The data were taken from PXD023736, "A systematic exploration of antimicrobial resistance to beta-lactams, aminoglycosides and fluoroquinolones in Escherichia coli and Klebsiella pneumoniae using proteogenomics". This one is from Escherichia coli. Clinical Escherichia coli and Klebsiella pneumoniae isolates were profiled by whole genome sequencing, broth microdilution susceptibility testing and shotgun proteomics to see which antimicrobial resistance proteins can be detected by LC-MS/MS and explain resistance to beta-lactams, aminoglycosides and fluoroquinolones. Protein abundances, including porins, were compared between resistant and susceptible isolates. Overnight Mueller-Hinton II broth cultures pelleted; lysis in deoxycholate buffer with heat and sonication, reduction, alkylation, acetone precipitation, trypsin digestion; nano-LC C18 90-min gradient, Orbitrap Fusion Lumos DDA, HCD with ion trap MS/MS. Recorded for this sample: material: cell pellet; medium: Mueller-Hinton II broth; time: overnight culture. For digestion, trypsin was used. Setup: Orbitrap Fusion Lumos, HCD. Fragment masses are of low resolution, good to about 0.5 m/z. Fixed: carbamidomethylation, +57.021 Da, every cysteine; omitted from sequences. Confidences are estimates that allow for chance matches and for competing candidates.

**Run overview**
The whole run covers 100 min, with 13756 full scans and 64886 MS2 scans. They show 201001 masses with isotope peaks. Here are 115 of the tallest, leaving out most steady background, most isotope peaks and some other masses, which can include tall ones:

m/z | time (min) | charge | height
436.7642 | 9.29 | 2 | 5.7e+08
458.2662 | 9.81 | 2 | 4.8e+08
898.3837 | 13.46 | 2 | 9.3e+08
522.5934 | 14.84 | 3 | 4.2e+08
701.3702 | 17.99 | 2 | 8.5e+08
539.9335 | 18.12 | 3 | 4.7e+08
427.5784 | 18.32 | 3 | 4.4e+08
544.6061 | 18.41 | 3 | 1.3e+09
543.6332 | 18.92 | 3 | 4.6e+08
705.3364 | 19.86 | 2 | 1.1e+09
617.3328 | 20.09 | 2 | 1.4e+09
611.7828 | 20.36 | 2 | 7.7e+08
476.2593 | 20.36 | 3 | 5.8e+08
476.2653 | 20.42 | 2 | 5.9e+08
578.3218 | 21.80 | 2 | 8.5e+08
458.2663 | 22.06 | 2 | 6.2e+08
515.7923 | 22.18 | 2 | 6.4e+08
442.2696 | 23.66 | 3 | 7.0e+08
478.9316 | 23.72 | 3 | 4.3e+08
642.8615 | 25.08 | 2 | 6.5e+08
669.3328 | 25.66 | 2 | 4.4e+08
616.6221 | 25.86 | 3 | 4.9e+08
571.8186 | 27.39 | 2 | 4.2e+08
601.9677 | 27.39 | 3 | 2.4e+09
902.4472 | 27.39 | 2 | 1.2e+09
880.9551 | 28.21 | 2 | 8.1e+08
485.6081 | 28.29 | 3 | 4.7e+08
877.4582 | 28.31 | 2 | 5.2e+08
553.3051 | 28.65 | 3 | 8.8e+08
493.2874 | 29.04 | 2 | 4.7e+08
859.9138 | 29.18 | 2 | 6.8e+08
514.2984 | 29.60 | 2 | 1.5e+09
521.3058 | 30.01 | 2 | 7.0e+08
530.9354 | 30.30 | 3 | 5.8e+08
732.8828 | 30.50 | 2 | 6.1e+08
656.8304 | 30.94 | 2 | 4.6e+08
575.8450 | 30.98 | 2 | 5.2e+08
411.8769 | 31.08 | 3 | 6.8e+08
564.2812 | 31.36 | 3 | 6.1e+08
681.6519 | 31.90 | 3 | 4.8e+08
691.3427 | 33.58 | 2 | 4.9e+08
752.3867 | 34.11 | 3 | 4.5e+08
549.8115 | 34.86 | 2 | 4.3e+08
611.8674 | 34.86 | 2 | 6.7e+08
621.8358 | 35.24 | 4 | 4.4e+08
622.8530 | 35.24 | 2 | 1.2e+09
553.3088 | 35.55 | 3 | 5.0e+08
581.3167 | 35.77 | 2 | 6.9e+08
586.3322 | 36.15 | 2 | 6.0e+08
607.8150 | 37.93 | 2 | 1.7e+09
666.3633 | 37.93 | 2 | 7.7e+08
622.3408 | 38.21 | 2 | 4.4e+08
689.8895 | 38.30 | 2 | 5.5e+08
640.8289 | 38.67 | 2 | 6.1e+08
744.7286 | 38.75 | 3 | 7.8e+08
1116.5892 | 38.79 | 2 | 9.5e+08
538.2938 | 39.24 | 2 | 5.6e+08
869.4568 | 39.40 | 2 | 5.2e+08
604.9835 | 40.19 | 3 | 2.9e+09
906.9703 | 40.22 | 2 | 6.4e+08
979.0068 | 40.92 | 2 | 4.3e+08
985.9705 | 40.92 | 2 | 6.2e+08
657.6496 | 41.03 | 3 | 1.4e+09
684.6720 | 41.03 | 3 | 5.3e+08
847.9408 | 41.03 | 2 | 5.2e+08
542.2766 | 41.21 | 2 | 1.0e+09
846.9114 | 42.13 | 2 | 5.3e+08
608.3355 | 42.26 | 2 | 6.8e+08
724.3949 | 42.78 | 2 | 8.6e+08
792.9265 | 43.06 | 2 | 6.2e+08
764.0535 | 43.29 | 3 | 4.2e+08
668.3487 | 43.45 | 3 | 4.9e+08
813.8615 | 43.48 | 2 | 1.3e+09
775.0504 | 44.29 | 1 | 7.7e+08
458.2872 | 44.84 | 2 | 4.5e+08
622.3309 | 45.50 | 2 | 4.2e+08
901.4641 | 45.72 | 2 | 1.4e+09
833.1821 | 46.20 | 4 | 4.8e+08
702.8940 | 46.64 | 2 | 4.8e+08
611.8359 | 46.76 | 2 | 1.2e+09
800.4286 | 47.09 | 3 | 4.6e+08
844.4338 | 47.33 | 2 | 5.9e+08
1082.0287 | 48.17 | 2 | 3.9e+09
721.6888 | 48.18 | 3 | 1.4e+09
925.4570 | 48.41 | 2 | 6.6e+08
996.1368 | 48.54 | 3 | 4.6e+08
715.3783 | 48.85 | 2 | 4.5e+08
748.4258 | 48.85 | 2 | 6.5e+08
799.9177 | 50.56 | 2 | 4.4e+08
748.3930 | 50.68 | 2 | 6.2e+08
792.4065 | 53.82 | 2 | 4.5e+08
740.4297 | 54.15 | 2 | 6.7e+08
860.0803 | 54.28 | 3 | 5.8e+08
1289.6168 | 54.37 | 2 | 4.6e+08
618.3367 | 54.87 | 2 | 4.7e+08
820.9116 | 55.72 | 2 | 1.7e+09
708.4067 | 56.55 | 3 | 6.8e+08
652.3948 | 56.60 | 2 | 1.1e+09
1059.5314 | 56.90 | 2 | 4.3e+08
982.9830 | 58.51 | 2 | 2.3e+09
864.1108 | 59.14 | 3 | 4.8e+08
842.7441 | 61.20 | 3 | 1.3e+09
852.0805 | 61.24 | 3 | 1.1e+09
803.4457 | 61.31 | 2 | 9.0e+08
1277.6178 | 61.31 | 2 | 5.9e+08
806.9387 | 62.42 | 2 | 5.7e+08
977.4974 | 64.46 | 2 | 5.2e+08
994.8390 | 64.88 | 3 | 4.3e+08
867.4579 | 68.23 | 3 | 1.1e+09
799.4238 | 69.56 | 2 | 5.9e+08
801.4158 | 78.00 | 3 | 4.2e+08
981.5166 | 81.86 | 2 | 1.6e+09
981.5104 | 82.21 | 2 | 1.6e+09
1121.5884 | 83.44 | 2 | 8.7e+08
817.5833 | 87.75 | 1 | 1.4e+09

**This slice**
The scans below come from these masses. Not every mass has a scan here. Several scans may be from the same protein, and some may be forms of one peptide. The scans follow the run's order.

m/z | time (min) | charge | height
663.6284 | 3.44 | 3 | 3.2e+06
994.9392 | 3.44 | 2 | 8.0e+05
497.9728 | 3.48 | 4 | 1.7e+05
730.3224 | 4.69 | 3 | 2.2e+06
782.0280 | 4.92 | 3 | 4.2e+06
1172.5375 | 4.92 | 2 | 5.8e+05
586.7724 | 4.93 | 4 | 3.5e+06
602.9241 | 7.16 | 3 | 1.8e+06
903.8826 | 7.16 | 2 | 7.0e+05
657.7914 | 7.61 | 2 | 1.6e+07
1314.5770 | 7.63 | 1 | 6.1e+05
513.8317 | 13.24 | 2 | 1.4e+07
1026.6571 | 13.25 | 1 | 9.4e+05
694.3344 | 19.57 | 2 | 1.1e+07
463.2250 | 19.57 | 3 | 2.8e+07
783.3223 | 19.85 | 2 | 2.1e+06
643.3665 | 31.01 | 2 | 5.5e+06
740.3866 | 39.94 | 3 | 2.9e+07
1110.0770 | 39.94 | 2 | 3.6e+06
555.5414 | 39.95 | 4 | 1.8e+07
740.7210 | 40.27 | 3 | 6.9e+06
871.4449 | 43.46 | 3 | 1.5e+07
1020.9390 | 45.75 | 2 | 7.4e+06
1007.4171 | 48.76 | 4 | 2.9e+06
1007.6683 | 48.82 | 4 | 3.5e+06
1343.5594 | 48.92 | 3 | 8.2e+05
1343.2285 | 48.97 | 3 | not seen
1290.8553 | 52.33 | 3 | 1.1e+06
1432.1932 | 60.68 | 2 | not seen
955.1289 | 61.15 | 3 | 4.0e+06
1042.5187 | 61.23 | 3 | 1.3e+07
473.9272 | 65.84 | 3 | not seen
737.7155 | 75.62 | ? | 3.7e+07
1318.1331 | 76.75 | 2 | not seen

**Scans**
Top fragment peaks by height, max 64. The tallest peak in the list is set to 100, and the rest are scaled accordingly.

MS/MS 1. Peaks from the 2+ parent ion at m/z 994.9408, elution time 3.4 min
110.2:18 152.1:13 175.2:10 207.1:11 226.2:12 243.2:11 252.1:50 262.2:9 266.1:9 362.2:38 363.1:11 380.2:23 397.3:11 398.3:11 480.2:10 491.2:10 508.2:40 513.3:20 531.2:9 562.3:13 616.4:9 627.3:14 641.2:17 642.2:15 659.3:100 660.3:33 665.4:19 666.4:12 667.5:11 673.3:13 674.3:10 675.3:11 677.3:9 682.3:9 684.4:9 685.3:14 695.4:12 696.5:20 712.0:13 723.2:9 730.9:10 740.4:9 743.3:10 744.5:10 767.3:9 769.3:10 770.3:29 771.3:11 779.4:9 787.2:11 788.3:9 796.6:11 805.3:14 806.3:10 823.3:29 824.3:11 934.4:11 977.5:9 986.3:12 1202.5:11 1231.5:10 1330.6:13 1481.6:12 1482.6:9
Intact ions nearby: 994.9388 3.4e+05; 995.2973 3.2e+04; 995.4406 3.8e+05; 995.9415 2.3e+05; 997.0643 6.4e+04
Possible peptides:
#1 HNQQPTETEHQPGNEDK (confidence 0.99)
Protein: Hydrogenase-1 small chain (hyaA, P69739)
Peak assignments: 252.1 = b(2) | 262.2 = y(2) | 362.2 = b(3)-H2O | 380.2 = b(3) | 480.2 = a(4) | 491.2 = b(4)-NH3 | 508.2 = b(4) | 562.3 = y(5) | 659.3 = y(6) | 660.3 = y(6) 13C | 770.3 = y(7)-NH3 | 771.3 = y(7)-NH3 13C | 805.3 = y(14) 2+ | 1202.5 = b(10) | 1330.6 = b(11) | 1481.6 = y(13) | 1482.6 = y(13) 13C

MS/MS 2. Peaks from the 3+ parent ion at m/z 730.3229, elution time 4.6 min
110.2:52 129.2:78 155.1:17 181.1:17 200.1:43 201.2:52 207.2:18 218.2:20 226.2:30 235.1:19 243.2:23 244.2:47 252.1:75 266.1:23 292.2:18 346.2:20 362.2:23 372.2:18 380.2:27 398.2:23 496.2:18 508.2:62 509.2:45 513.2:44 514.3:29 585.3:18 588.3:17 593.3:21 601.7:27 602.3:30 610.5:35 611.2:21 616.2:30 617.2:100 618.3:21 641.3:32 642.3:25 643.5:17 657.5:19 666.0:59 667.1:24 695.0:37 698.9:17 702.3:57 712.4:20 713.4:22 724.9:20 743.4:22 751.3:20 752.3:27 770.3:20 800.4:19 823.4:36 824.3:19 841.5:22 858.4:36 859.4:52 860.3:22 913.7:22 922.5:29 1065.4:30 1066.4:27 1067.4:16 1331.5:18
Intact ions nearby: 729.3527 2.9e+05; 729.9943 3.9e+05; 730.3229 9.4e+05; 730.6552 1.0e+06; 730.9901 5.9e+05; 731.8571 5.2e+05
Possible peptides:
#1 HNQQPTETEHQ[Deamidated]PGNEDKQA (confidence 0.45)
#2 HNQQ[Deamidated]PTETEHQPGNEDKQA (confidence 0.30)
#3 HNQQPTETEHQPGN[Deamidated]EDKQA (confidence 0.15)
The site of the modification is ambiguous.
Protein: Hydrogenase-1 small chain (hyaA, P69739)
Peak assignments, assuming the first: 110.2 = imm. H | 200.1 = y(2)-H2O | 218.2 = y(2) | 235.1 = b(2)-NH3 | 252.1 = b(2) | 346.2 = y(3) | 362.2 = b(3)-H2O | 380.2 = b(3) | 496.2 = b(13) 3+ | 508.2 = b(4) | 588.3 = b(5)-NH3 | 601.7 = b(10) 2+ | 657.5 = b(11)-H2O 2+ | 666.0 = b(11) 2+ | 743.4 = b(13) 2+ or y(7)-H2O | 800.4 = b(14) 2+ | 841.5 = y(15) 2+ | 858.4 = y(8) | 922.5 = b(16) 2+ | 1065.4 = b(9) | 1331.5 = b(11)

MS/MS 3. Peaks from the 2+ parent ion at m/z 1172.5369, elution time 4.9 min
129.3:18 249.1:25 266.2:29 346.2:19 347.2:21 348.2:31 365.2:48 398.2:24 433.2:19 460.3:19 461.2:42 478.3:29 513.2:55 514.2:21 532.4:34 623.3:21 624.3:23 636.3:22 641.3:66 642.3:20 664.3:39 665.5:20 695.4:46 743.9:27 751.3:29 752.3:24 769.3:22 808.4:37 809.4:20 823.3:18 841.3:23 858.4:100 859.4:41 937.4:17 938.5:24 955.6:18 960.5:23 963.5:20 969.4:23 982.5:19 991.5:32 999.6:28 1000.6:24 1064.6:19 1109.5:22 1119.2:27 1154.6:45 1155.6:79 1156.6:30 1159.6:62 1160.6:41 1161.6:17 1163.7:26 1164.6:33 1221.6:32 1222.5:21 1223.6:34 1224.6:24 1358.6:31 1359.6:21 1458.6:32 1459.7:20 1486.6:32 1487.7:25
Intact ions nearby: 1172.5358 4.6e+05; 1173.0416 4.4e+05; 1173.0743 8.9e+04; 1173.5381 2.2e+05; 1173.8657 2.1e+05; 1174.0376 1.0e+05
Possible peptides:
#1 RHNQQPTETEHQPGNEDKQA (confidence 0.90)
Protein: Hydrogenase-1 small chain (hyaA, P69739)
Peak assignments: 129.3 = a(1) | 266.2 = a(2) | 346.2 = y(3) | 461.2 = y(4) | 636.3 = a(5) | 664.3 = b(5) | 665.5 = b(5) 13C | 743.9 = b(12) 2+ | 841.3 = y(8)-NH3 | 858.4 = y(8) | 859.4 = y(8) 13C | 963.5 = a(8) | 969.4 = y(9)-NH3 or y(17) 2+ | 991.5 = b(8) | 1064.6 = a(9) | 1163.7 = precursor-H2O 2+ | 1221.6 = b(10) | 1222.5 = b(10) 13C | 1358.6 = b(11) | 1359.6 = b(11) 13C | 1486.6 = b(12) | 1487.7 = b(12) 13C

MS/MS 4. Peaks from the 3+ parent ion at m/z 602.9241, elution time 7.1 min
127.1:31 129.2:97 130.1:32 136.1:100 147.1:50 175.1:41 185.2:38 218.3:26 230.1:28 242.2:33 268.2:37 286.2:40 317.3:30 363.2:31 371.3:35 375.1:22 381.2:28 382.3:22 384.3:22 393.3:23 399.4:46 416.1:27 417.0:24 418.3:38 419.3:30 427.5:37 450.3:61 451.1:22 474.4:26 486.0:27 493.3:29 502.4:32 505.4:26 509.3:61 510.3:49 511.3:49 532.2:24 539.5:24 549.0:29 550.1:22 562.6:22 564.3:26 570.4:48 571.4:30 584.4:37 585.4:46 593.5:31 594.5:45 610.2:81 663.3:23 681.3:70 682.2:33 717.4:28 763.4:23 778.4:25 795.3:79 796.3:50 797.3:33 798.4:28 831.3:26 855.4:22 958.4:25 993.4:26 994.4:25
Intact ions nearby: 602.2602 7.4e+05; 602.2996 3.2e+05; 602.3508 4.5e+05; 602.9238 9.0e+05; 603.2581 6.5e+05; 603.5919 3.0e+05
Possible peptides:
#1 M[Oxidation]GCKGPTTYNACSSTR (confidence 0.99)
Protein: Hydrogenase-1 small chain (hyaA, P69739)
Peak assignments: 136.1 = imm. Y | 175.1 = y(1) | 363.2 = y(3) | 375.1 = b(7) 2+ | 416.1 = b(8)-H2O 2+ | 450.3 = y(4) | 451.1 = y(4) 13C | 493.3 = b(4) | 532.2 = b(5)-H2O | 610.2 = y(5) | 663.3 = y(6)-H2O | 681.3 = y(6) | 682.2 = y(6) 13C | 778.4 = y(7)-NH3 | 795.3 = y(7) | 796.3 = y(7) 13C | 831.3 = b(8)-H2O | 958.4 = y(8)

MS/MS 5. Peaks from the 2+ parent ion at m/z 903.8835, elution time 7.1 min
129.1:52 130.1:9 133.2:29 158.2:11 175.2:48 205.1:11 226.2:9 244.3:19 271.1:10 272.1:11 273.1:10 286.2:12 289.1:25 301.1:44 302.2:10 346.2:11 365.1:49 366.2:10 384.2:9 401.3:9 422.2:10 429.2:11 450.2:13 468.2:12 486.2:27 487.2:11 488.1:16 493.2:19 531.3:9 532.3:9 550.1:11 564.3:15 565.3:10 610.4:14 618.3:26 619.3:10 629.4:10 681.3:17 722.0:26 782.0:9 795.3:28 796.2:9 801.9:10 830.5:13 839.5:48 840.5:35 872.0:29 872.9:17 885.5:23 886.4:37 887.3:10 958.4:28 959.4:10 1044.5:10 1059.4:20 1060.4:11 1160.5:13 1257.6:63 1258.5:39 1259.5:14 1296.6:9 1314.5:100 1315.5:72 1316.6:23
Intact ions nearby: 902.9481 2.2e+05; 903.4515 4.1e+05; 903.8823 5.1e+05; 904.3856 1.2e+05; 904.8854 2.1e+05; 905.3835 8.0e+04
The same neutral mass as scan 4, at another charge and at about the same time. Shared peaks include scan 4's b(4), y(1), y(4), y(5), y(6), y(7) and y(8).
Possible peptides:
#1 M[Oxidation]GCKGPTTYNACSSTR (confidence 0.99)
Protein: Hydrogenase-1 small chain (hyaA, P69739)
Peak assignments: 175.2 = y(1) | 205.1 = b(2) | 346.2 = y(3)-NH3 | 365.1 = b(3) | 366.2 = b(3) 13C | 450.2 = y(4) | 493.2 = b(4) | 550.1 = b(5) | 610.4 = y(5) | 629.4 = y(11) 2+ | 681.3 = y(6) | 722.0 = y(13) 2+ | 795.3 = y(7) | 796.2 = y(7) 13C | 801.9 = y(14) 2+ | 830.5 = y(15) 2+ | 958.4 = y(8) | 959.4 = y(8) 13C | 1059.4 = y(9) | 1060.4 = y(9) 13C | 1160.5 = y(10) | 1257.6 = y(11) | 1258.5 = y(11) 13C | 1296.6 = y(12)-H2O | 1314.5 = y(12) | 1315.5 = y(12) 13C

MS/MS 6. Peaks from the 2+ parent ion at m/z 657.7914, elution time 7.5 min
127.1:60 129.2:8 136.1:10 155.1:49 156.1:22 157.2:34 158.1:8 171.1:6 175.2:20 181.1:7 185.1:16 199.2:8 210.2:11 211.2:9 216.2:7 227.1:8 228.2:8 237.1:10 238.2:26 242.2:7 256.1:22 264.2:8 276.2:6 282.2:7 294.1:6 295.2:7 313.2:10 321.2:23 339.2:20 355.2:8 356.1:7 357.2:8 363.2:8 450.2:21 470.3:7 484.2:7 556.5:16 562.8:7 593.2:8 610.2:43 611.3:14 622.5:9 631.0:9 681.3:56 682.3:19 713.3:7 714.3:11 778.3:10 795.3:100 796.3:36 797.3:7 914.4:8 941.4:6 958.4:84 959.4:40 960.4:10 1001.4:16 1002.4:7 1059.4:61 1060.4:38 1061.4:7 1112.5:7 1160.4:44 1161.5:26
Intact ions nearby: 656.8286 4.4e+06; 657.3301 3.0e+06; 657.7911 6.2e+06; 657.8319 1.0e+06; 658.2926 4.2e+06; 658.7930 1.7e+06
Compared with scan 4, the neutral mass is about 492.18 Da lighter. Shared peaks include that scan's y(1), y(3), y(4), y(5), y(6), y(7) and y(8).
Possible peptides:
#1 GPTTYNACSSTR (confidence 0.99)
Protein: Hydrogenase-1 small chain (hyaA, P69739)
Peak assignments: 127.1 = a(2) | 136.1 = imm. Y | 155.1 = b(2) | 157.2 = y(1)-H2O | 175.2 = y(1) | 228.2 = a(3) | 238.2 = b(3)-H2O | 256.1 = b(3) | 276.2 = y(2) | 339.2 = b(4)-H2O | 357.2 = b(4) | 363.2 = y(3) | 450.2 = y(4) | 593.2 = y(5)-NH3 | 610.2 = y(5) | 611.3 = y(5) 13C | 681.3 = y(6) | 682.3 = y(6) 13C | 778.3 = y(7)-NH3 | 795.3 = y(7) | 796.3 = y(7) 13C | 941.4 = y(8)-NH3 | 958.4 = y(8) | 959.4 = y(8) 13C | 1059.4 = y(9) | 1060.4 = y(9) 13C | 1112.5 = a(11) | 1160.4 = y(10) | 1161.5 = y(10) 13C

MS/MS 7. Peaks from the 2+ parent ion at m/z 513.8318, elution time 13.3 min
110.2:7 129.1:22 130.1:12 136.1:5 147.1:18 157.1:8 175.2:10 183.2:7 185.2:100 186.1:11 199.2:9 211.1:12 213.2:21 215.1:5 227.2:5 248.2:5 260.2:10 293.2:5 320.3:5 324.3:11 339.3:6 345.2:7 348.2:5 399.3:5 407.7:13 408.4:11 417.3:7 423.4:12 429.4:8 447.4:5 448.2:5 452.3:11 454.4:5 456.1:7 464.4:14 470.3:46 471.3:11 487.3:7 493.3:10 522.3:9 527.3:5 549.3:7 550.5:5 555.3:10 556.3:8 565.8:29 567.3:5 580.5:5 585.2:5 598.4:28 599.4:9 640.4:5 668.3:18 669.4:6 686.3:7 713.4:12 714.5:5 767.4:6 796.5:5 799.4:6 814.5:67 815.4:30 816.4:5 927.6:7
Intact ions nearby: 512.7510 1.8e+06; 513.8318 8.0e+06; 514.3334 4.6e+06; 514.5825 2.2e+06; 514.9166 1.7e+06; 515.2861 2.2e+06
Possible peptides:
#1 VITDKPIIK (confidence 0.99)
Protein: Hydrogenase-1 small chain (hyaA, P69739)
Peak assignments: 129.1 = y(1)-H2O | 147.1 = y(1) | 185.2 = a(2) | 213.2 = b(2) | 260.2 = y(2) | 407.7 = y(7) 2+ | 452.3 = y(4)-H2O | 464.4 = y(8) 2+ | 470.3 = y(4) | 471.3 = y(4) 13C | 598.4 = y(5) | 599.4 = y(5) 13C | 713.4 = y(6) | 714.5 = y(6) 13C | 767.4 = b(7) | 796.5 = y(7)-H2O | 814.5 = y(7) | 815.4 = y(7) 13C | 927.6 = y(8)

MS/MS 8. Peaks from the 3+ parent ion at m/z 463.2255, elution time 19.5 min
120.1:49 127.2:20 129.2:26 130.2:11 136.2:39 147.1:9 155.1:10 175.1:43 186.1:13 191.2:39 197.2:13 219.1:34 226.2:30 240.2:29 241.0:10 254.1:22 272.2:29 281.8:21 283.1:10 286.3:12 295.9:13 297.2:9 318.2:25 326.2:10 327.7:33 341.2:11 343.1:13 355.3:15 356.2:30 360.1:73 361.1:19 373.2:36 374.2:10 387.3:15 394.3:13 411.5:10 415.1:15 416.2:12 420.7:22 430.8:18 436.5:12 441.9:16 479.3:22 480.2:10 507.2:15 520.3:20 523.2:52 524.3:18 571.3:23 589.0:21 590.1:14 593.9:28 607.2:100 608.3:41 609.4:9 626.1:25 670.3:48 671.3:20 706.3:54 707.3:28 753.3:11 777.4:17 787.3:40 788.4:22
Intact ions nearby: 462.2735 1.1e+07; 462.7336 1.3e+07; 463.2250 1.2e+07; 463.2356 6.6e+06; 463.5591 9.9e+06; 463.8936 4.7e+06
Possible peptides:
#1 M[Oxidation]GRPLM[Oxidation]FYGQR (confidence 0.99)
Protein: Hydrogenase-1 small chain (hyaA, P69739)
Peak assignments: 120.1 = imm. F | 136.2 = imm. Y | 175.1 = y(1) | 286.3 = b(5) 2+ | 343.1 = b(3)-H2O or y(3)-NH3 | 360.1 = y(3) | 523.2 = y(4) | 524.3 = y(4) 13C | 571.3 = b(5) | 607.2 = b(10) 2+ | 670.3 = y(5) | 671.3 = y(5) 13C

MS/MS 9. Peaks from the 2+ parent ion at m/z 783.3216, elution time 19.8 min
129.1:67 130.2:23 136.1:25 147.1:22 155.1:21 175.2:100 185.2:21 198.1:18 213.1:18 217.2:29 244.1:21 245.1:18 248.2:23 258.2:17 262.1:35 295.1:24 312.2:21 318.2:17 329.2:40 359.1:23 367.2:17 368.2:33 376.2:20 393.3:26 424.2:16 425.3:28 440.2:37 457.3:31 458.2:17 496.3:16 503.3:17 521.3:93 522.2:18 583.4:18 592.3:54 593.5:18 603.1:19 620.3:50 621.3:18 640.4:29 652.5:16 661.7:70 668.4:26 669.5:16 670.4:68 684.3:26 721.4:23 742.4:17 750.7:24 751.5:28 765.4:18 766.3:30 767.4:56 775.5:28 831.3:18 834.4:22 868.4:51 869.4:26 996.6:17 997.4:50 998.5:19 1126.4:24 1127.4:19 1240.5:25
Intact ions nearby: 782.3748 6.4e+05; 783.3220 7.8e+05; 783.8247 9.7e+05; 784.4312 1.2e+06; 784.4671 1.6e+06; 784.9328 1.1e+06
Possible peptides:
#1 M[Oxidation]NNEETFYQAM[Oxidation]R (confidence 0.99)
Protein: Hydrogenase-1 small chain (hyaA, P69739)
Peak assignments: 136.1 = imm. Y | 175.2 = y(1) | 244.1 = b(2)-H2O | 262.1 = b(2) | 359.1 = b(3)-NH3 | 376.2 = b(3) | 393.3 = y(3) | 503.3 = y(4)-H2O | 521.3 = y(4) | 522.2 = y(4) 13C | 684.3 = y(5) | 831.3 = y(6)

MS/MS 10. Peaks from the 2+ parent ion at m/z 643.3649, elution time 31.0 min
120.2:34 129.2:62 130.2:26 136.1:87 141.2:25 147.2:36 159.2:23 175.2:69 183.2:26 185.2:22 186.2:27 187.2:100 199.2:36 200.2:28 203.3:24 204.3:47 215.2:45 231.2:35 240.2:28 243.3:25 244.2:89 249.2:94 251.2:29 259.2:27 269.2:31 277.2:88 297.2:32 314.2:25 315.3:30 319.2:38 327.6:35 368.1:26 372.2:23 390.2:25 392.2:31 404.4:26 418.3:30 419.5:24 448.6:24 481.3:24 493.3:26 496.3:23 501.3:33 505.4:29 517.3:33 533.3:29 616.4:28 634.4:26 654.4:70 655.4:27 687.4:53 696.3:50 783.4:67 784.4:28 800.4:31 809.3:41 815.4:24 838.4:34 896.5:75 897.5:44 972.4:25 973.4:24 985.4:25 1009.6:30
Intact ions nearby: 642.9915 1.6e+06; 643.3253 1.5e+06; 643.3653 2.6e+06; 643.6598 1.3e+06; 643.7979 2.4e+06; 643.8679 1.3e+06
Possible peptides:
#1 EFILEHLTKR (confidence 0.99)
Protein: Ribonuclease R (rnr, P21499)
Peak assignments: 120.2 = imm. F | 175.2 = y(1) | 249.2 = a(2) | 259.2 = b(2)-H2O | 277.2 = b(2) | 372.2 = b(3)-H2O | 390.2 = b(3) | 392.2 = y(6) 2+ | 404.4 = y(3) | 505.4 = y(8) 2+ | 517.3 = y(4) | 634.4 = precursor-H2O 2+ | 654.4 = y(5) | 655.4 = y(5) 13C | 783.4 = y(6) | 784.4 = y(6) 13C | 896.5 = y(7) | 897.5 = y(7) 13C | 1009.6 = y(8)

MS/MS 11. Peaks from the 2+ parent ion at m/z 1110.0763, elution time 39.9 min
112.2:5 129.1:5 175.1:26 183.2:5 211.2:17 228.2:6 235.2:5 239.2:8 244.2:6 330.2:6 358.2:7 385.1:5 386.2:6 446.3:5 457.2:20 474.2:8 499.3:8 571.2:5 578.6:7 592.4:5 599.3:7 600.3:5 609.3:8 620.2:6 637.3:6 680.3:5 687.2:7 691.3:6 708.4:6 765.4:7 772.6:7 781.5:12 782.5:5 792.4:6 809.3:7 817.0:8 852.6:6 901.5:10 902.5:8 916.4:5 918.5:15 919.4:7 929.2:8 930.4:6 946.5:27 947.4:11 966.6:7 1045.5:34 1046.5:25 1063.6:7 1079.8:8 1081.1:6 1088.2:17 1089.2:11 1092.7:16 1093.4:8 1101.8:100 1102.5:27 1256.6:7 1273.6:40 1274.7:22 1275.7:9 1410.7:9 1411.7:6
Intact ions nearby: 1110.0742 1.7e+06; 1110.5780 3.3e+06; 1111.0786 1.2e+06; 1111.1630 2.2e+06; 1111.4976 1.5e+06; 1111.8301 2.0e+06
Possible peptides:
#1 RVFAYATHPIFSGNAANNLR (confidence 0.99)
Protein: Ribose-phosphate pyrophosphokinase (prs, P0A719)
Peak assignments: 129.1 = a(1) | 175.1 = y(1) | 228.2 = a(2) | 239.2 = b(2)-NH3 | 386.2 = b(3)-NH3 | 446.3 = a(4) | 457.2 = b(4)-NH3 | 474.2 = b(4) | 499.3 = y(4)-NH3 | 609.3 = a(5) | 620.2 = b(5)-NH3 | 637.3 = b(5) | 680.3 = a(6) | 691.3 = b(6)-NH3 | 708.4 = b(6) | 781.5 = a(7) or b(14) 2+ | 792.4 = b(7)-NH3 | 809.3 = b(7) | 916.4 = y(9) | 918.5 = a(8) | 946.5 = b(8) | 947.4 = b(8) 13C | 1045.5 = y(10)-H2O | 1046.5 = y(10)-H2O 13C | 1063.6 = y(10) | 1256.6 = y(12)-NH3 | 1273.6 = y(12) | 1274.7 = y(12) 13C | 1410.7 = y(13) | 1411.7 = y(13) 13C

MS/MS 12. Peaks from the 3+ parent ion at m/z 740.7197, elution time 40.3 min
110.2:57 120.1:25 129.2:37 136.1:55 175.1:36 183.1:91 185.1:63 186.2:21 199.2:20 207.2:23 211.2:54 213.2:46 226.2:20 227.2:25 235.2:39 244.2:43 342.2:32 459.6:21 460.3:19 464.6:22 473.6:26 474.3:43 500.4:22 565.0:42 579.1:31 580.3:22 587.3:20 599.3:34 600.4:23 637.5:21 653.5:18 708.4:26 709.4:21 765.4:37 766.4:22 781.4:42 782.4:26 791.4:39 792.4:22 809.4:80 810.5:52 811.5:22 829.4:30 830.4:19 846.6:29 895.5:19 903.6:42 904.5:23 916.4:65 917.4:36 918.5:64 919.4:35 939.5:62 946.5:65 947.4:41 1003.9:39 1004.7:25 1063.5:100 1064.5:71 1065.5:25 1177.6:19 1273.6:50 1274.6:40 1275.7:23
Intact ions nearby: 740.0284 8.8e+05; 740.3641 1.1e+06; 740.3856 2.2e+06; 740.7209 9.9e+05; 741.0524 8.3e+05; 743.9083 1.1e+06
Possible peptides:
#1 RVFAYATHPIFSGNAANNLR isolated at M+1 (confidence 0.55)
#2 RVFAYATHPIFSGN[Deamidated]AANNLR (confidence 0.15)
#3 RVFAYATHPIFSGNAAN[Deamidated]NLR (confidence 0.05)
Protein: Ribose-phosphate pyrophosphokinase (prs, P0A719), if the peptide is right
Peak assignments, assuming the first: 110.2 = imm. H | 120.1 = imm. F | 136.1 = imm. Y | 175.1 = y(1) | 473.6 = b(8) 2+ | 474.3 = b(4) | 579.1 = b(10) 2+ | 587.3 = y(5) | 637.5 = y(12) 2+ or b(5) | 708.4 = b(6) | 781.4 = b(14) 2+ | 809.4 = b(7) | 810.5 = b(7) 13C | 829.4 = y(8) | 830.4 = y(8) 13C | 916.4 = y(9) | 917.4 = y(9) 13C | 946.5 = b(8) | 947.4 = b(8) 13C | 1063.5 = y(10) | 1064.5 = y(10) 13C | 1273.6 = y(12) | 1274.6 = y(12) 13C

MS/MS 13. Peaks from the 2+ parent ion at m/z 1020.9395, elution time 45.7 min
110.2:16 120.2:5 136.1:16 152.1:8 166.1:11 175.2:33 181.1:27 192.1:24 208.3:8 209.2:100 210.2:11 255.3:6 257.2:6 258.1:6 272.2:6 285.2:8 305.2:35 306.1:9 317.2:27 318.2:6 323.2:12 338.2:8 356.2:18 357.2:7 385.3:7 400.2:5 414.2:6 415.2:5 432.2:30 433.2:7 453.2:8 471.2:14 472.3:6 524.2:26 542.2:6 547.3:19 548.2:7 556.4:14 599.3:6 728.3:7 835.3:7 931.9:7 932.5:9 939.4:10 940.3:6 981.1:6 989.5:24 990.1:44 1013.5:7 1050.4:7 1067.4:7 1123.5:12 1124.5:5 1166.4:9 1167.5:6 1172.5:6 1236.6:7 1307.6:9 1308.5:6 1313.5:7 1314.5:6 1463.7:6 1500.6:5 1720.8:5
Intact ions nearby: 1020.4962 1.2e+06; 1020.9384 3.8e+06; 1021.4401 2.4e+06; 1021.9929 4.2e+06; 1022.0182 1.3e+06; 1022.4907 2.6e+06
Possible peptides:
#1 AHFDAGEFVQSW[Trp->Kynurenin]DDDAAR (confidence 0.85)
Protein: Hydrogenase-1 small chain (hyaA, P69739)
Peak assignments: 110.2 = imm. H | 120.2 = imm. F | 175.2 = y(1) | 181.1 = a(2) | 192.1 = b(2)-NH3 | 209.2 = b(2) | 317.2 = y(3) | 338.2 = b(3)-H2O | 356.2 = b(3) | 414.2 = y(4)-H2O | 432.2 = y(4) | 433.2 = y(4) 13C | 453.2 = b(4)-H2O | 471.2 = b(4) | 524.2 = b(5)-H2O | 542.2 = b(5) | 547.3 = y(5) | 548.2 = y(5) 13C | 599.3 = b(6) | 728.3 = b(7) | 835.3 = y(7)-NH3 | 939.4 = y(8) | 940.3 = y(8) 13C | 1050.4 = y(9)-NH3 | 1067.4 = y(9) | 1166.4 = y(10) | 1167.5 = y(10) 13C | 1172.5 = b(11)-NH3 | 1313.5 = y(11) | 1314.5 = y(11) 13C

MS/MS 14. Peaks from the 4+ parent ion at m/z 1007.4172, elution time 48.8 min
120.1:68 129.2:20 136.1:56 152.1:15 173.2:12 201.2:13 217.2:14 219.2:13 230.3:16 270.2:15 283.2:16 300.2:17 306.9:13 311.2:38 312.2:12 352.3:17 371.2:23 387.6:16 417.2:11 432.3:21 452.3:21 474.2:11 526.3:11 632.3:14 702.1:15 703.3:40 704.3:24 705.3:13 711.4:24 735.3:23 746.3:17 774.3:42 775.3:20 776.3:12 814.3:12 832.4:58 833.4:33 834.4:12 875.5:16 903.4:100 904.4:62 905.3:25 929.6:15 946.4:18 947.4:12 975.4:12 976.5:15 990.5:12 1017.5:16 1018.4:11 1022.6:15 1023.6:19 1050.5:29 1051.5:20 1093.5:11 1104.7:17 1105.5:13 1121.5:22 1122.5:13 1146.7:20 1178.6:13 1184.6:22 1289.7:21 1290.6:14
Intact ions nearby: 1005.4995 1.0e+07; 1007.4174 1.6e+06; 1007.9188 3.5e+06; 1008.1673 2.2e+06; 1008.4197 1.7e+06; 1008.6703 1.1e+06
Possible peptides:
#1 RVDTCAAEFATDTAYM[Oxidation]YSTYEEECEANPSTDREK (confidence 0.99)
Protein: Carbamoyl phosphate synthase large chain (carB, P63737)
Peak assignments: 120.1 = imm. F | 136.1 = imm. Y | 352.3 = b(6) 2+ | 371.2 = b(3) | 387.6 = b(7) 2+ | 432.3 = y(3) | 452.3 = b(8) 2+ | 632.3 = b(5) | 703.3 = b(6) | 704.3 = b(6) 13C | 735.3 = y(6) | 746.3 = a(7) or b(14)-H2O 2+ | 774.3 = b(7) | 775.3 = b(7) 13C | 832.4 = y(7) | 833.4 = y(7) 13C | 903.4 = b(8) | 904.4 = b(8) 13C | 946.4 = y(8) | 947.4 = y(8) 13C | 1017.5 = y(9) | 1018.4 = y(9) 13C | 1050.5 = b(9) | 1051.5 = b(9) 13C | 1093.5 = a(10) | 1104.7 = y(18) 2+ | 1121.5 = b(10) | 1122.5 = b(10) 13C | 1146.7 = y(10)

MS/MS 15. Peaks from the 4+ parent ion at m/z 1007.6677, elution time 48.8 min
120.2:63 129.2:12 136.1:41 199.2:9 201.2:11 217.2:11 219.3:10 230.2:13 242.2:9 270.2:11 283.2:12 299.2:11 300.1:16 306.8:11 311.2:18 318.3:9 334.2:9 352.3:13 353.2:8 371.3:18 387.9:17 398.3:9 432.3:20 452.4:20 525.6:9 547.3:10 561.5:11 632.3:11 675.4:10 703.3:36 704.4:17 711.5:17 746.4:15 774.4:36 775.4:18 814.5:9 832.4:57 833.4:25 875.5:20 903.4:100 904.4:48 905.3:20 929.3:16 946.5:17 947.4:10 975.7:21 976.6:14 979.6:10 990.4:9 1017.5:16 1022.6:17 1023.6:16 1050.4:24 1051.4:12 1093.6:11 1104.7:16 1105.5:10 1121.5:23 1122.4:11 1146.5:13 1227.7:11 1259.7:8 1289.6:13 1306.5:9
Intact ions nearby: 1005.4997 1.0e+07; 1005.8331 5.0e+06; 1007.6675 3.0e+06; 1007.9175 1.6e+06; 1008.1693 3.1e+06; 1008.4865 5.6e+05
Possible peptides:
#1 RVDTCAAEFATDTAYM[Oxidation]YSTYEEECEANPSTDREK isolated at M+1 (confidence 0.60)
Protein: Carbamoyl phosphate synthase large chain (carB, P63737), if the peptide is right
Peak assignments: 120.2 = imm. F | 136.1 = imm. Y | 352.3 = b(6) 2+ | 371.3 = b(3) | 387.9 = b(7) 2+ | 432.3 = y(3) | 452.4 = b(8) 2+ | 547.3 = y(4) | 561.5 = b(10) 2+ | 632.3 = b(5) | 675.4 = a(6) | 703.3 = b(6) | 704.4 = b(6) 13C | 746.4 = a(7) or b(14)-H2O 2+ | 774.4 = b(7) | 775.4 = b(7) 13C | 814.5 = y(7)-H2O | 832.4 = y(7) | 833.4 = y(7) 13C | 903.4 = b(8) | 904.4 = b(8) 13C | 946.5 = y(8) | 947.4 = y(8) 13C | 979.6 = y(16) 2+ | 1017.5 = y(9) | 1050.4 = b(9) | 1051.4 = b(9) 13C | 1093.6 = a(10) | 1104.7 = y(18) 2+ | 1121.5 = b(10) | 1122.4 = b(10) 13C | 1146.5 = y(10) | 1259.7 = y(20) 2+ | 1306.5 = y(11)

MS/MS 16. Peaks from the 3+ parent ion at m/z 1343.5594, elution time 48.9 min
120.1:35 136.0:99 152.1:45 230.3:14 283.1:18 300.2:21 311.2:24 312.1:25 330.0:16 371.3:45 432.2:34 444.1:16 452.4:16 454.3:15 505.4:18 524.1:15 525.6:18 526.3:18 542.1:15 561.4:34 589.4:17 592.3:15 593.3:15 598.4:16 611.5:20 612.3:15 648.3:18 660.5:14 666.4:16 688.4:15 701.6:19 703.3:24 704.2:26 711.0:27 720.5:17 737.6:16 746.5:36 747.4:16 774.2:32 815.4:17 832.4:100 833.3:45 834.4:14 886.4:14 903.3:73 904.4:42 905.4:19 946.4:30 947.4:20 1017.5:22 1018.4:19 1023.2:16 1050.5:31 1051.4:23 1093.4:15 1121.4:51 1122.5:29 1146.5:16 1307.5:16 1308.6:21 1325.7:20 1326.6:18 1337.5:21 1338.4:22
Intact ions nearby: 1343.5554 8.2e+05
Possible peptides:
#1 RVDTCAAEFATDTAYM[Oxidation]YSTYEEECEANPSTDREK isolated at M+2 (confidence 0.65)
#2 RVDTCAAEFATDTAYM[Oxidation]YSTYEEECEAN[Deamidated]PSTDREK isolated at M+1 (confidence 0.20)
A deamidated peptide is hard to tell from a heavier isotope of the unmodified one.
Protein: Carbamoyl phosphate synthase large chain (carB, P63737)
Peak assignments, assuming the first: 120.1 = imm. F | 136.0 = imm. Y | 371.3 = b(3) | 432.2 = y(3) | 452.4 = b(8) 2+ | 454.3 = b(4)-H2O | 561.4 = b(10) 2+ | 648.3 = y(5) | 703.3 = b(6) | 774.2 = b(7) | 832.4 = y(7) | 833.3 = y(7) 13C | 886.4 = b(8)-NH3 | 903.3 = b(8) | 904.4 = b(8) 13C | 946.4 = y(8) | 947.4 = y(8) 13C | 1017.5 = y(9) | 1023.2 = y(17) 2+ | 1050.5 = b(9) | 1051.4 = b(9) 13C | 1121.4 = b(10) | 1122.5 = b(10) 13C | 1146.5 = y(10) | 1337.5 = b(12)

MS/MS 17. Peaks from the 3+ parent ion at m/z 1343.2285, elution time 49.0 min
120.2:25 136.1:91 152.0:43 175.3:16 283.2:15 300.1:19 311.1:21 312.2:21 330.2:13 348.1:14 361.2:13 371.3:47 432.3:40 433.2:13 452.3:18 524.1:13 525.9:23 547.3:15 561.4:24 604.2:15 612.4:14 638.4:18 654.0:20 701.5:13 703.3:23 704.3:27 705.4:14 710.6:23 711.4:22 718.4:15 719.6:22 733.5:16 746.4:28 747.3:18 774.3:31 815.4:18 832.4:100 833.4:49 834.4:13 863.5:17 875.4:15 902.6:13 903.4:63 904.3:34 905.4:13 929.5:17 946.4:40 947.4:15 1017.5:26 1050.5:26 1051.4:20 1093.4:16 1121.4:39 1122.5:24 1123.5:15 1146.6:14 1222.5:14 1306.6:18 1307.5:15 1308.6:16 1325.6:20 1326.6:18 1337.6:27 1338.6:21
Possible peptides:
#1 RVDTCAAEFATDTAYM[Oxidation]YSTYEEECEANPSTDREK isolated at M+1 (confidence 0.99)
Protein: Carbamoyl phosphate synthase large chain (carB, P63737)
Peak assignments: 120.2 = imm. F | 136.1 = imm. Y | 371.3 = b(3) | 432.3 = y(3) | 433.2 = y(3) 13C | 452.3 = b(8) 2+ | 525.9 = b(9) 2+ | 547.3 = y(4) | 561.4 = b(10) 2+ | 703.3 = b(6) | 718.4 = y(12) 2+ or y(6)-NH3 | 774.3 = b(7) | 832.4 = y(7) | 833.4 = y(7) 13C | 875.4 = a(8) | 903.4 = b(8) | 904.3 = b(8) 13C | 929.5 = y(8)-NH3 | 946.4 = y(8) | 947.4 = y(8) 13C | 1017.5 = y(9) | 1050.5 = b(9) | 1051.4 = b(9) 13C | 1121.4 = b(10) | 1122.5 = b(10) 13C | 1146.6 = y(10) | 1222.5 = b(11) | 1306.6 = y(11) | 1307.5 = y(11) 13C | 1337.6 = b(12) | 1338.6 = b(12) 13C

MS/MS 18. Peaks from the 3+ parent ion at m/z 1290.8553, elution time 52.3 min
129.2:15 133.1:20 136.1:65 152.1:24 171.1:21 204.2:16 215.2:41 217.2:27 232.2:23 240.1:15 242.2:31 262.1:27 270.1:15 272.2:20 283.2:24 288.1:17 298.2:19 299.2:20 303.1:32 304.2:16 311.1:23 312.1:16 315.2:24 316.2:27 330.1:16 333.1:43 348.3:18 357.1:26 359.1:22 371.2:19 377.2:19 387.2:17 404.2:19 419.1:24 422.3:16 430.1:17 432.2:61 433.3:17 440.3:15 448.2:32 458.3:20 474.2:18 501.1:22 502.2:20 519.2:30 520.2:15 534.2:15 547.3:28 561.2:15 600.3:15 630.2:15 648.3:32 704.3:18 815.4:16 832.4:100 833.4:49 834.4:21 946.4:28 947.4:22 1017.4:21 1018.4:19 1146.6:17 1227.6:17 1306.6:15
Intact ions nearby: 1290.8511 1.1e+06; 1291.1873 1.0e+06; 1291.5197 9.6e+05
Compared with scan 14, this peptide measures about 156.10 Da lighter. The peaks in common include scan 14's y(3), y(7), y(8), y(9) and y(10). Shifted by that mass: that scan's b(3) to 215.2 (b(2) here).
Possible peptides:
#1 VDTCAAEFATDTAYM[Oxidation]YSTYEEECEANPSTDREK (confidence 0.90)
Protein: Carbamoyl phosphate synthase large chain (carB, P63737)
Peak assignments: 136.1 = imm. Y | 215.2 = b(2) | 288.1 = a(3) | 298.2 = b(3)-H2O | 316.2 = b(3) | 432.2 = y(3) | 433.3 = y(3) 13C | 448.2 = a(4) or b(8) 2+ | 519.2 = a(5) | 547.3 = y(4) | 600.3 = b(6)-H2O | 648.3 = y(5) | 832.4 = y(7) | 833.4 = y(7) 13C | 946.4 = y(8) | 1017.4 = y(9) | 1146.6 = y(10) | 1306.6 = y(11)

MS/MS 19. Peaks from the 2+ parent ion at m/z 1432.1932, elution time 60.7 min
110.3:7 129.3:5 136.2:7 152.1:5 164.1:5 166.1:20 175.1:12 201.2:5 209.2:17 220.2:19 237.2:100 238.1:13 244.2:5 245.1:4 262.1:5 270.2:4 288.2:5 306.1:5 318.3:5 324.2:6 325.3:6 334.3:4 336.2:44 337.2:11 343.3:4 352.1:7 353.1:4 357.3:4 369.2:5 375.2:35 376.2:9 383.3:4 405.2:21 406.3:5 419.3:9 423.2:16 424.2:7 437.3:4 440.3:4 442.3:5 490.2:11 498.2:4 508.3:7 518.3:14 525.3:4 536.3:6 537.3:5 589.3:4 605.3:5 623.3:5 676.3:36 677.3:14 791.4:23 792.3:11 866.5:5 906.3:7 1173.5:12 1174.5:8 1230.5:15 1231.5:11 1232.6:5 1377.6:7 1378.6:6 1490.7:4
Possible peptides:
#1 VHVSISNEGADTYLFGPGIDDSVDLSR (confidence 0.99)
Protein: Inhibitor of g-type lysozyme (pliG, P76002)
Peak assignments: 136.2 = imm. Y | 175.1 = y(1) | 209.2 = a(2) | 237.2 = b(2) | 244.2 = y(2)-H2O | 262.1 = y(2) | 336.2 = b(3) | 357.3 = y(3)-H2O | 375.2 = y(3) | 376.2 = y(3) 13C | 405.2 = b(4)-H2O | 406.3 = b(4)-H2O 13C | 423.2 = b(4) | 490.2 = y(4) | 508.3 = a(5) | 518.3 = b(5)-H2O | 536.3 = b(5) | 589.3 = y(5) | 605.3 = b(6)-H2O | 623.3 = b(6) | 676.3 = y(6) | 677.3 = y(6) 13C | 791.4 = y(7) | 792.3 = y(7) 13C | 866.5 = b(8) | 1173.5 = y(11) | 1174.5 = y(11) 13C | 1230.5 = y(12) | 1231.5 = y(12) 13C | 1377.6 = y(13) | 1378.6 = y(13) 13C | 1490.7 = y(14)

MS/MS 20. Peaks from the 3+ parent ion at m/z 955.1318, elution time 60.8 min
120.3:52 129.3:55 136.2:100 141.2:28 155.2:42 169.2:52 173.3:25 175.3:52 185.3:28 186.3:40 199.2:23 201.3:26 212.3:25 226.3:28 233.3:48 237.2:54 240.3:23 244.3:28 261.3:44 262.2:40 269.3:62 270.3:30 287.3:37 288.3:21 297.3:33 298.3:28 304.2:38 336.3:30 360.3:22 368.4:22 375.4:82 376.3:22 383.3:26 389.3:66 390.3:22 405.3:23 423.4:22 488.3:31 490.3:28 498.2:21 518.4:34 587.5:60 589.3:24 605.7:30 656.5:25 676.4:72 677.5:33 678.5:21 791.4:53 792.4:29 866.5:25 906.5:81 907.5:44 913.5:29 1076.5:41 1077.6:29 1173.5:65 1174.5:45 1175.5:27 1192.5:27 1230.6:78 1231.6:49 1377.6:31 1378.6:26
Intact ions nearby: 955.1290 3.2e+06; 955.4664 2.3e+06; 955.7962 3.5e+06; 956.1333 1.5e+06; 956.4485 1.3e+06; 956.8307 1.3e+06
Same neutral mass as scan 19, at another charge and at about the same time. The peaks in common include scan 19's y(3), y(4), y(5), y(6), y(7), y(11), y(12) and y(13).
Possible peptides:
#1 VHVSISNEGADTYLFGPGIDDSVDLSR (confidence 0.99)
Protein: Inhibitor of g-type lysozyme (pliG, P76002)
Peak assignments: 120.3 = imm. F | 136.2 = imm. Y | 175.3 = y(1) | 212.3 = b(4) 2+ | 237.2 = b(2) | 244.3 = y(2)-H2O | 336.3 = b(3) | 375.4 = y(3) | 376.3 = y(3) 13C | 405.3 = b(4)-H2O | 423.4 = b(4) | 490.3 = y(4) | 498.2 = b(10) 2+ | 518.4 = b(5)-H2O | 587.5 = y(11) 2+ | 589.3 = y(5) | 676.4 = y(6) | 677.5 = y(6) 13C | 791.4 = y(7) | 792.4 = y(7) 13C | 866.5 = b(8) | 906.5 = y(8) | 907.5 = y(8) 13C | 1076.5 = y(10) | 1077.6 = y(10) 13C | 1173.5 = y(11) | 1174.5 = y(11) 13C | 1192.5 = b(12)-H2O | 1230.6 = y(12) | 1231.6 = y(12) 13C | 1377.6 = y(13) | 1378.6 = y(13) 13C

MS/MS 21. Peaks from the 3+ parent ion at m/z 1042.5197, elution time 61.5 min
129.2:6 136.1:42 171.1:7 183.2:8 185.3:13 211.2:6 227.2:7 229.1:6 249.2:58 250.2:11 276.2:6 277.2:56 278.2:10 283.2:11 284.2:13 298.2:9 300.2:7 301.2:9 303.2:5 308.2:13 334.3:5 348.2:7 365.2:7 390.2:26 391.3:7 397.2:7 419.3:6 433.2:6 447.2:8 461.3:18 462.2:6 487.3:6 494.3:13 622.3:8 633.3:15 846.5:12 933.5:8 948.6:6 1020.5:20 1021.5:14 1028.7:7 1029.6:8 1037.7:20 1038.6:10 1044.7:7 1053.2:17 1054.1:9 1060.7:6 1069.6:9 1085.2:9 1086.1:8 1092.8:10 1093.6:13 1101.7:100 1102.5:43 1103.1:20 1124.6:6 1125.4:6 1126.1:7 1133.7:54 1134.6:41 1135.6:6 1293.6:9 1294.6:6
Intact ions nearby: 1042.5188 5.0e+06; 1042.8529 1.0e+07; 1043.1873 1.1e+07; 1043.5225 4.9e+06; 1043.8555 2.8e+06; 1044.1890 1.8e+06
Possible peptides:
#1 YILAVEGNPPLGEQGM[Oxidation]FCISSGRPFIEK (confidence 0.90)
Protein: Hydrogenase-1 small chain (hyaA, P69739)
Peak assignments: 136.1 = imm. Y | 249.2 = a(2) | 276.2 = y(2) | 277.2 = b(2) | 390.2 = b(3) | 391.3 = b(3) 13C | 461.3 = b(4) | 462.2 = b(4) 13C | 633.3 = y(5) | 846.5 = y(7) | 933.5 = y(8) | 1020.5 = y(9) | 1021.5 = y(9) 13C | 1044.7 = b(19)-H2O 2+ | 1085.2 = y(19) 2+ | 1124.6 = y(20)-H2O 2+ | 1133.7 = y(20) 2+ or y(10) | 1293.6 = y(11) | 1294.6 = y(11) 13C

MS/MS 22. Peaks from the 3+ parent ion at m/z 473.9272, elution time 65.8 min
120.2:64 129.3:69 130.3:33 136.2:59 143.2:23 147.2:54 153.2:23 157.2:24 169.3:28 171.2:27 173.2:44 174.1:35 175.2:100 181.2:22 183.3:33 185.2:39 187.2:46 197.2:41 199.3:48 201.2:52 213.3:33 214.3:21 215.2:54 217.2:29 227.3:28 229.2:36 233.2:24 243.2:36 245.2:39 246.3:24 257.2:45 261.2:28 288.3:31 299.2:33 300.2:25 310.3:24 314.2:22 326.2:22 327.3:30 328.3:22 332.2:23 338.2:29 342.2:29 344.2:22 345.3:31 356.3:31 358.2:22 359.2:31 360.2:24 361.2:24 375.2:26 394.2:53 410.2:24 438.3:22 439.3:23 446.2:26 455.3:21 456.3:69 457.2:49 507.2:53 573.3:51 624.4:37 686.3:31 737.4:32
Possible peptides:
#1 ELLIDESLIGW[Trp->Kynurenin]K (confidence 0.90)
Protein: Carbamoyl phosphate synthase large chain (carB, P63737)
Peak assignments: 147.2 = y(1) | 169.3 = y(2) 2+ | 215.2 = a(2) | 243.2 = b(2) | 338.2 = b(3)-H2O | 356.3 = b(3) | 394.2 = y(3) | 507.2 = y(4)

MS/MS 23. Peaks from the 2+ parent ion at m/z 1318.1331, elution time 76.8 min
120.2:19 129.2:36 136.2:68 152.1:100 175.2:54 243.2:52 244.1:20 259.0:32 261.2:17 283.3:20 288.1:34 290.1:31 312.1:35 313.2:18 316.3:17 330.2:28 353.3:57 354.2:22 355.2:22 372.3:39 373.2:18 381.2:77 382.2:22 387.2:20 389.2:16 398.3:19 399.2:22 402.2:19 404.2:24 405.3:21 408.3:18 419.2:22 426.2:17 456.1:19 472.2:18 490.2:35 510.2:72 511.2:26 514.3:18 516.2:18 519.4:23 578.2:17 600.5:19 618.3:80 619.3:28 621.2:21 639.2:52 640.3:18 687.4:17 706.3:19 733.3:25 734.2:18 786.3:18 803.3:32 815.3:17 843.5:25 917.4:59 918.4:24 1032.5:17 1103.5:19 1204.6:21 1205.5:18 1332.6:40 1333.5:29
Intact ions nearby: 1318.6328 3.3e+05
Possible peptides:
#1 [Gln->pyro-Glu]-QGVLEEFGVTM[Oxidation]IGATADAIDKAEDR (confidence 0.99)
Protein: Carbamoyl phosphate synthase large chain (carB, P63737)
Peak assignments: 120.2 = imm. F | 175.2 = y(1) | 290.1 = y(2) | 381.2 = b(4) | 382.2 = b(4) 13C | 402.2 = y(3)-NH3 | 419.2 = y(3) | 472.2 = y(4)-H2O | 490.2 = y(4) | 510.2 = b(5) | 511.2 = b(5) 13C | 618.3 = y(5) | 619.3 = y(5) 13C | 621.2 = b(6)-H2O | 639.2 = b(6) | 640.3 = b(6) 13C | 733.3 = y(6) | 786.3 = b(7) | 815.3 = a(8) | 843.5 = b(8) | 917.4 = y(8) | 918.4 = y(8) 13C | 1032.5 = y(9) | 1103.5 = y(10) | 1204.6 = y(11) | 1205.5 = y(11) 13C | 1332.6 = y(13) | 1333.5 = y(13) 13C

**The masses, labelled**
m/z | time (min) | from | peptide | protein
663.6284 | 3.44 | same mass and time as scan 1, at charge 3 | HNQQPTETEHQPGNEDK | hyaA
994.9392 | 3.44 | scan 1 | HNQQPTETEHQPGNEDK | hyaA
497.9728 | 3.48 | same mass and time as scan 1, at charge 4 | HNQQPTETEHQPGNEDK | hyaA
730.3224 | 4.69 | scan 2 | HNQQPTETEHQ[Deamidated]PGNEDKQA (site uncertain) | hyaA
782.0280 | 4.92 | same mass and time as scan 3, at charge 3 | RHNQQPTETEHQPGNEDKQA | hyaA
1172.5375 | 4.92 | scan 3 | RHNQQPTETEHQPGNEDKQA | hyaA
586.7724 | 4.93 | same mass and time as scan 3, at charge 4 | RHNQQPTETEHQPGNEDKQA | hyaA
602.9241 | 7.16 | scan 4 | M[Oxidation]GCKGPTTYNACSSTR | hyaA
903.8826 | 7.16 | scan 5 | M[Oxidation]GCKGPTTYNACSSTR | hyaA
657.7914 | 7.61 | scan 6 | GPTTYNACSSTR | hyaA
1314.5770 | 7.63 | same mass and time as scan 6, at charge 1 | GPTTYNACSSTR | hyaA
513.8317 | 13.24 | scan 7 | VITDKPIIK | hyaA
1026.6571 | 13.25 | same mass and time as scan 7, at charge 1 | VITDKPIIK | hyaA
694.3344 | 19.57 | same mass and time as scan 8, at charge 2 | M[Oxidation]GRPLM[Oxidation]FYGQR | hyaA
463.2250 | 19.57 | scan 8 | M[Oxidation]GRPLM[Oxidation]FYGQR | hyaA
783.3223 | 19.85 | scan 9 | M[Oxidation]NNEETFYQAM[Oxidation]R | hyaA
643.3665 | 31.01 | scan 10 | EFILEHLTKR | rnr
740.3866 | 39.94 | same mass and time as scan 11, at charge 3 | RVFAYATHPIFSGNAANNLR | prs
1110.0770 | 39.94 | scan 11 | RVFAYATHPIFSGNAANNLR | prs
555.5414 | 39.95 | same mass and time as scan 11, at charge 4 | RVFAYATHPIFSGNAANNLR | prs
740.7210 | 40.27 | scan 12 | RVFAYATHPIFSGNAANNLR isolated at M+1 (uncertain) | prs, if the peptide is right
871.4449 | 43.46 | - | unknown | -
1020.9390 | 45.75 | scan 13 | AHFDAGEFVQSW[Trp->Kynurenin]DDDAAR | hyaA
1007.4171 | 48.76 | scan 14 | RVDTCAAEFATDTAYM[Oxidation]YSTYEEECEANPSTDREK | carB
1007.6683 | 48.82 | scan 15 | RVDTCAAEFATDTAYM[Oxidation]YSTYEEECEANPSTDREK isolated at M+1 (uncertain) | carB, if the peptide is right
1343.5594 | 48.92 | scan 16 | RVDTCAAEFATDTAYM[Oxidation]YSTYEEECEANPSTDREK isolated at M+2 (uncertain) | carB
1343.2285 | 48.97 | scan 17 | RVDTCAAEFATDTAYM[Oxidation]YSTYEEECEANPSTDREK isolated at M+1 | carB
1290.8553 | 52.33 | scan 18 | VDTCAAEFATDTAYM[Oxidation]YSTYEEECEANPSTDREK | carB
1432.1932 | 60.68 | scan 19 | VHVSISNEGADTYLFGPGIDDSVDLSR | pliG
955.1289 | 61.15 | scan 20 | VHVSISNEGADTYLFGPGIDDSVDLSR | pliG
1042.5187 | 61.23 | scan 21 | YILAVEGNPPLGEQGM[Oxidation]FCISSGRPFIEK | hyaA
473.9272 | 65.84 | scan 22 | ELLIDESLIGW[Trp->Kynurenin]K | carB
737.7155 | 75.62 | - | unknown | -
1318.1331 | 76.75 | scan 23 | [Gln->pyro-Glu]-QGVLEEFGVTM[Oxidation]IGATADAIDKAEDR | carB

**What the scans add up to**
- Scans 1, 2, 3, 4, 5, 6, 7, 8, 9, 13 and 21: 10 peptides of Hydrogenase-1 small chain (hyaA, P69739). These scans cover residues 1-12, 116-143, 182-190, 220-230, 239-256, 264-279 and 353-372 of its 372 residues.
- Scans 14, 16, 17, 18, 22 and 23: 4 peptides of Carbamoyl phosphate synthase large chain (carB, P63737). These scans cover residues 105-129, 203-214 and 528-561 of its 1073 residues. Scan 15 may belong here too.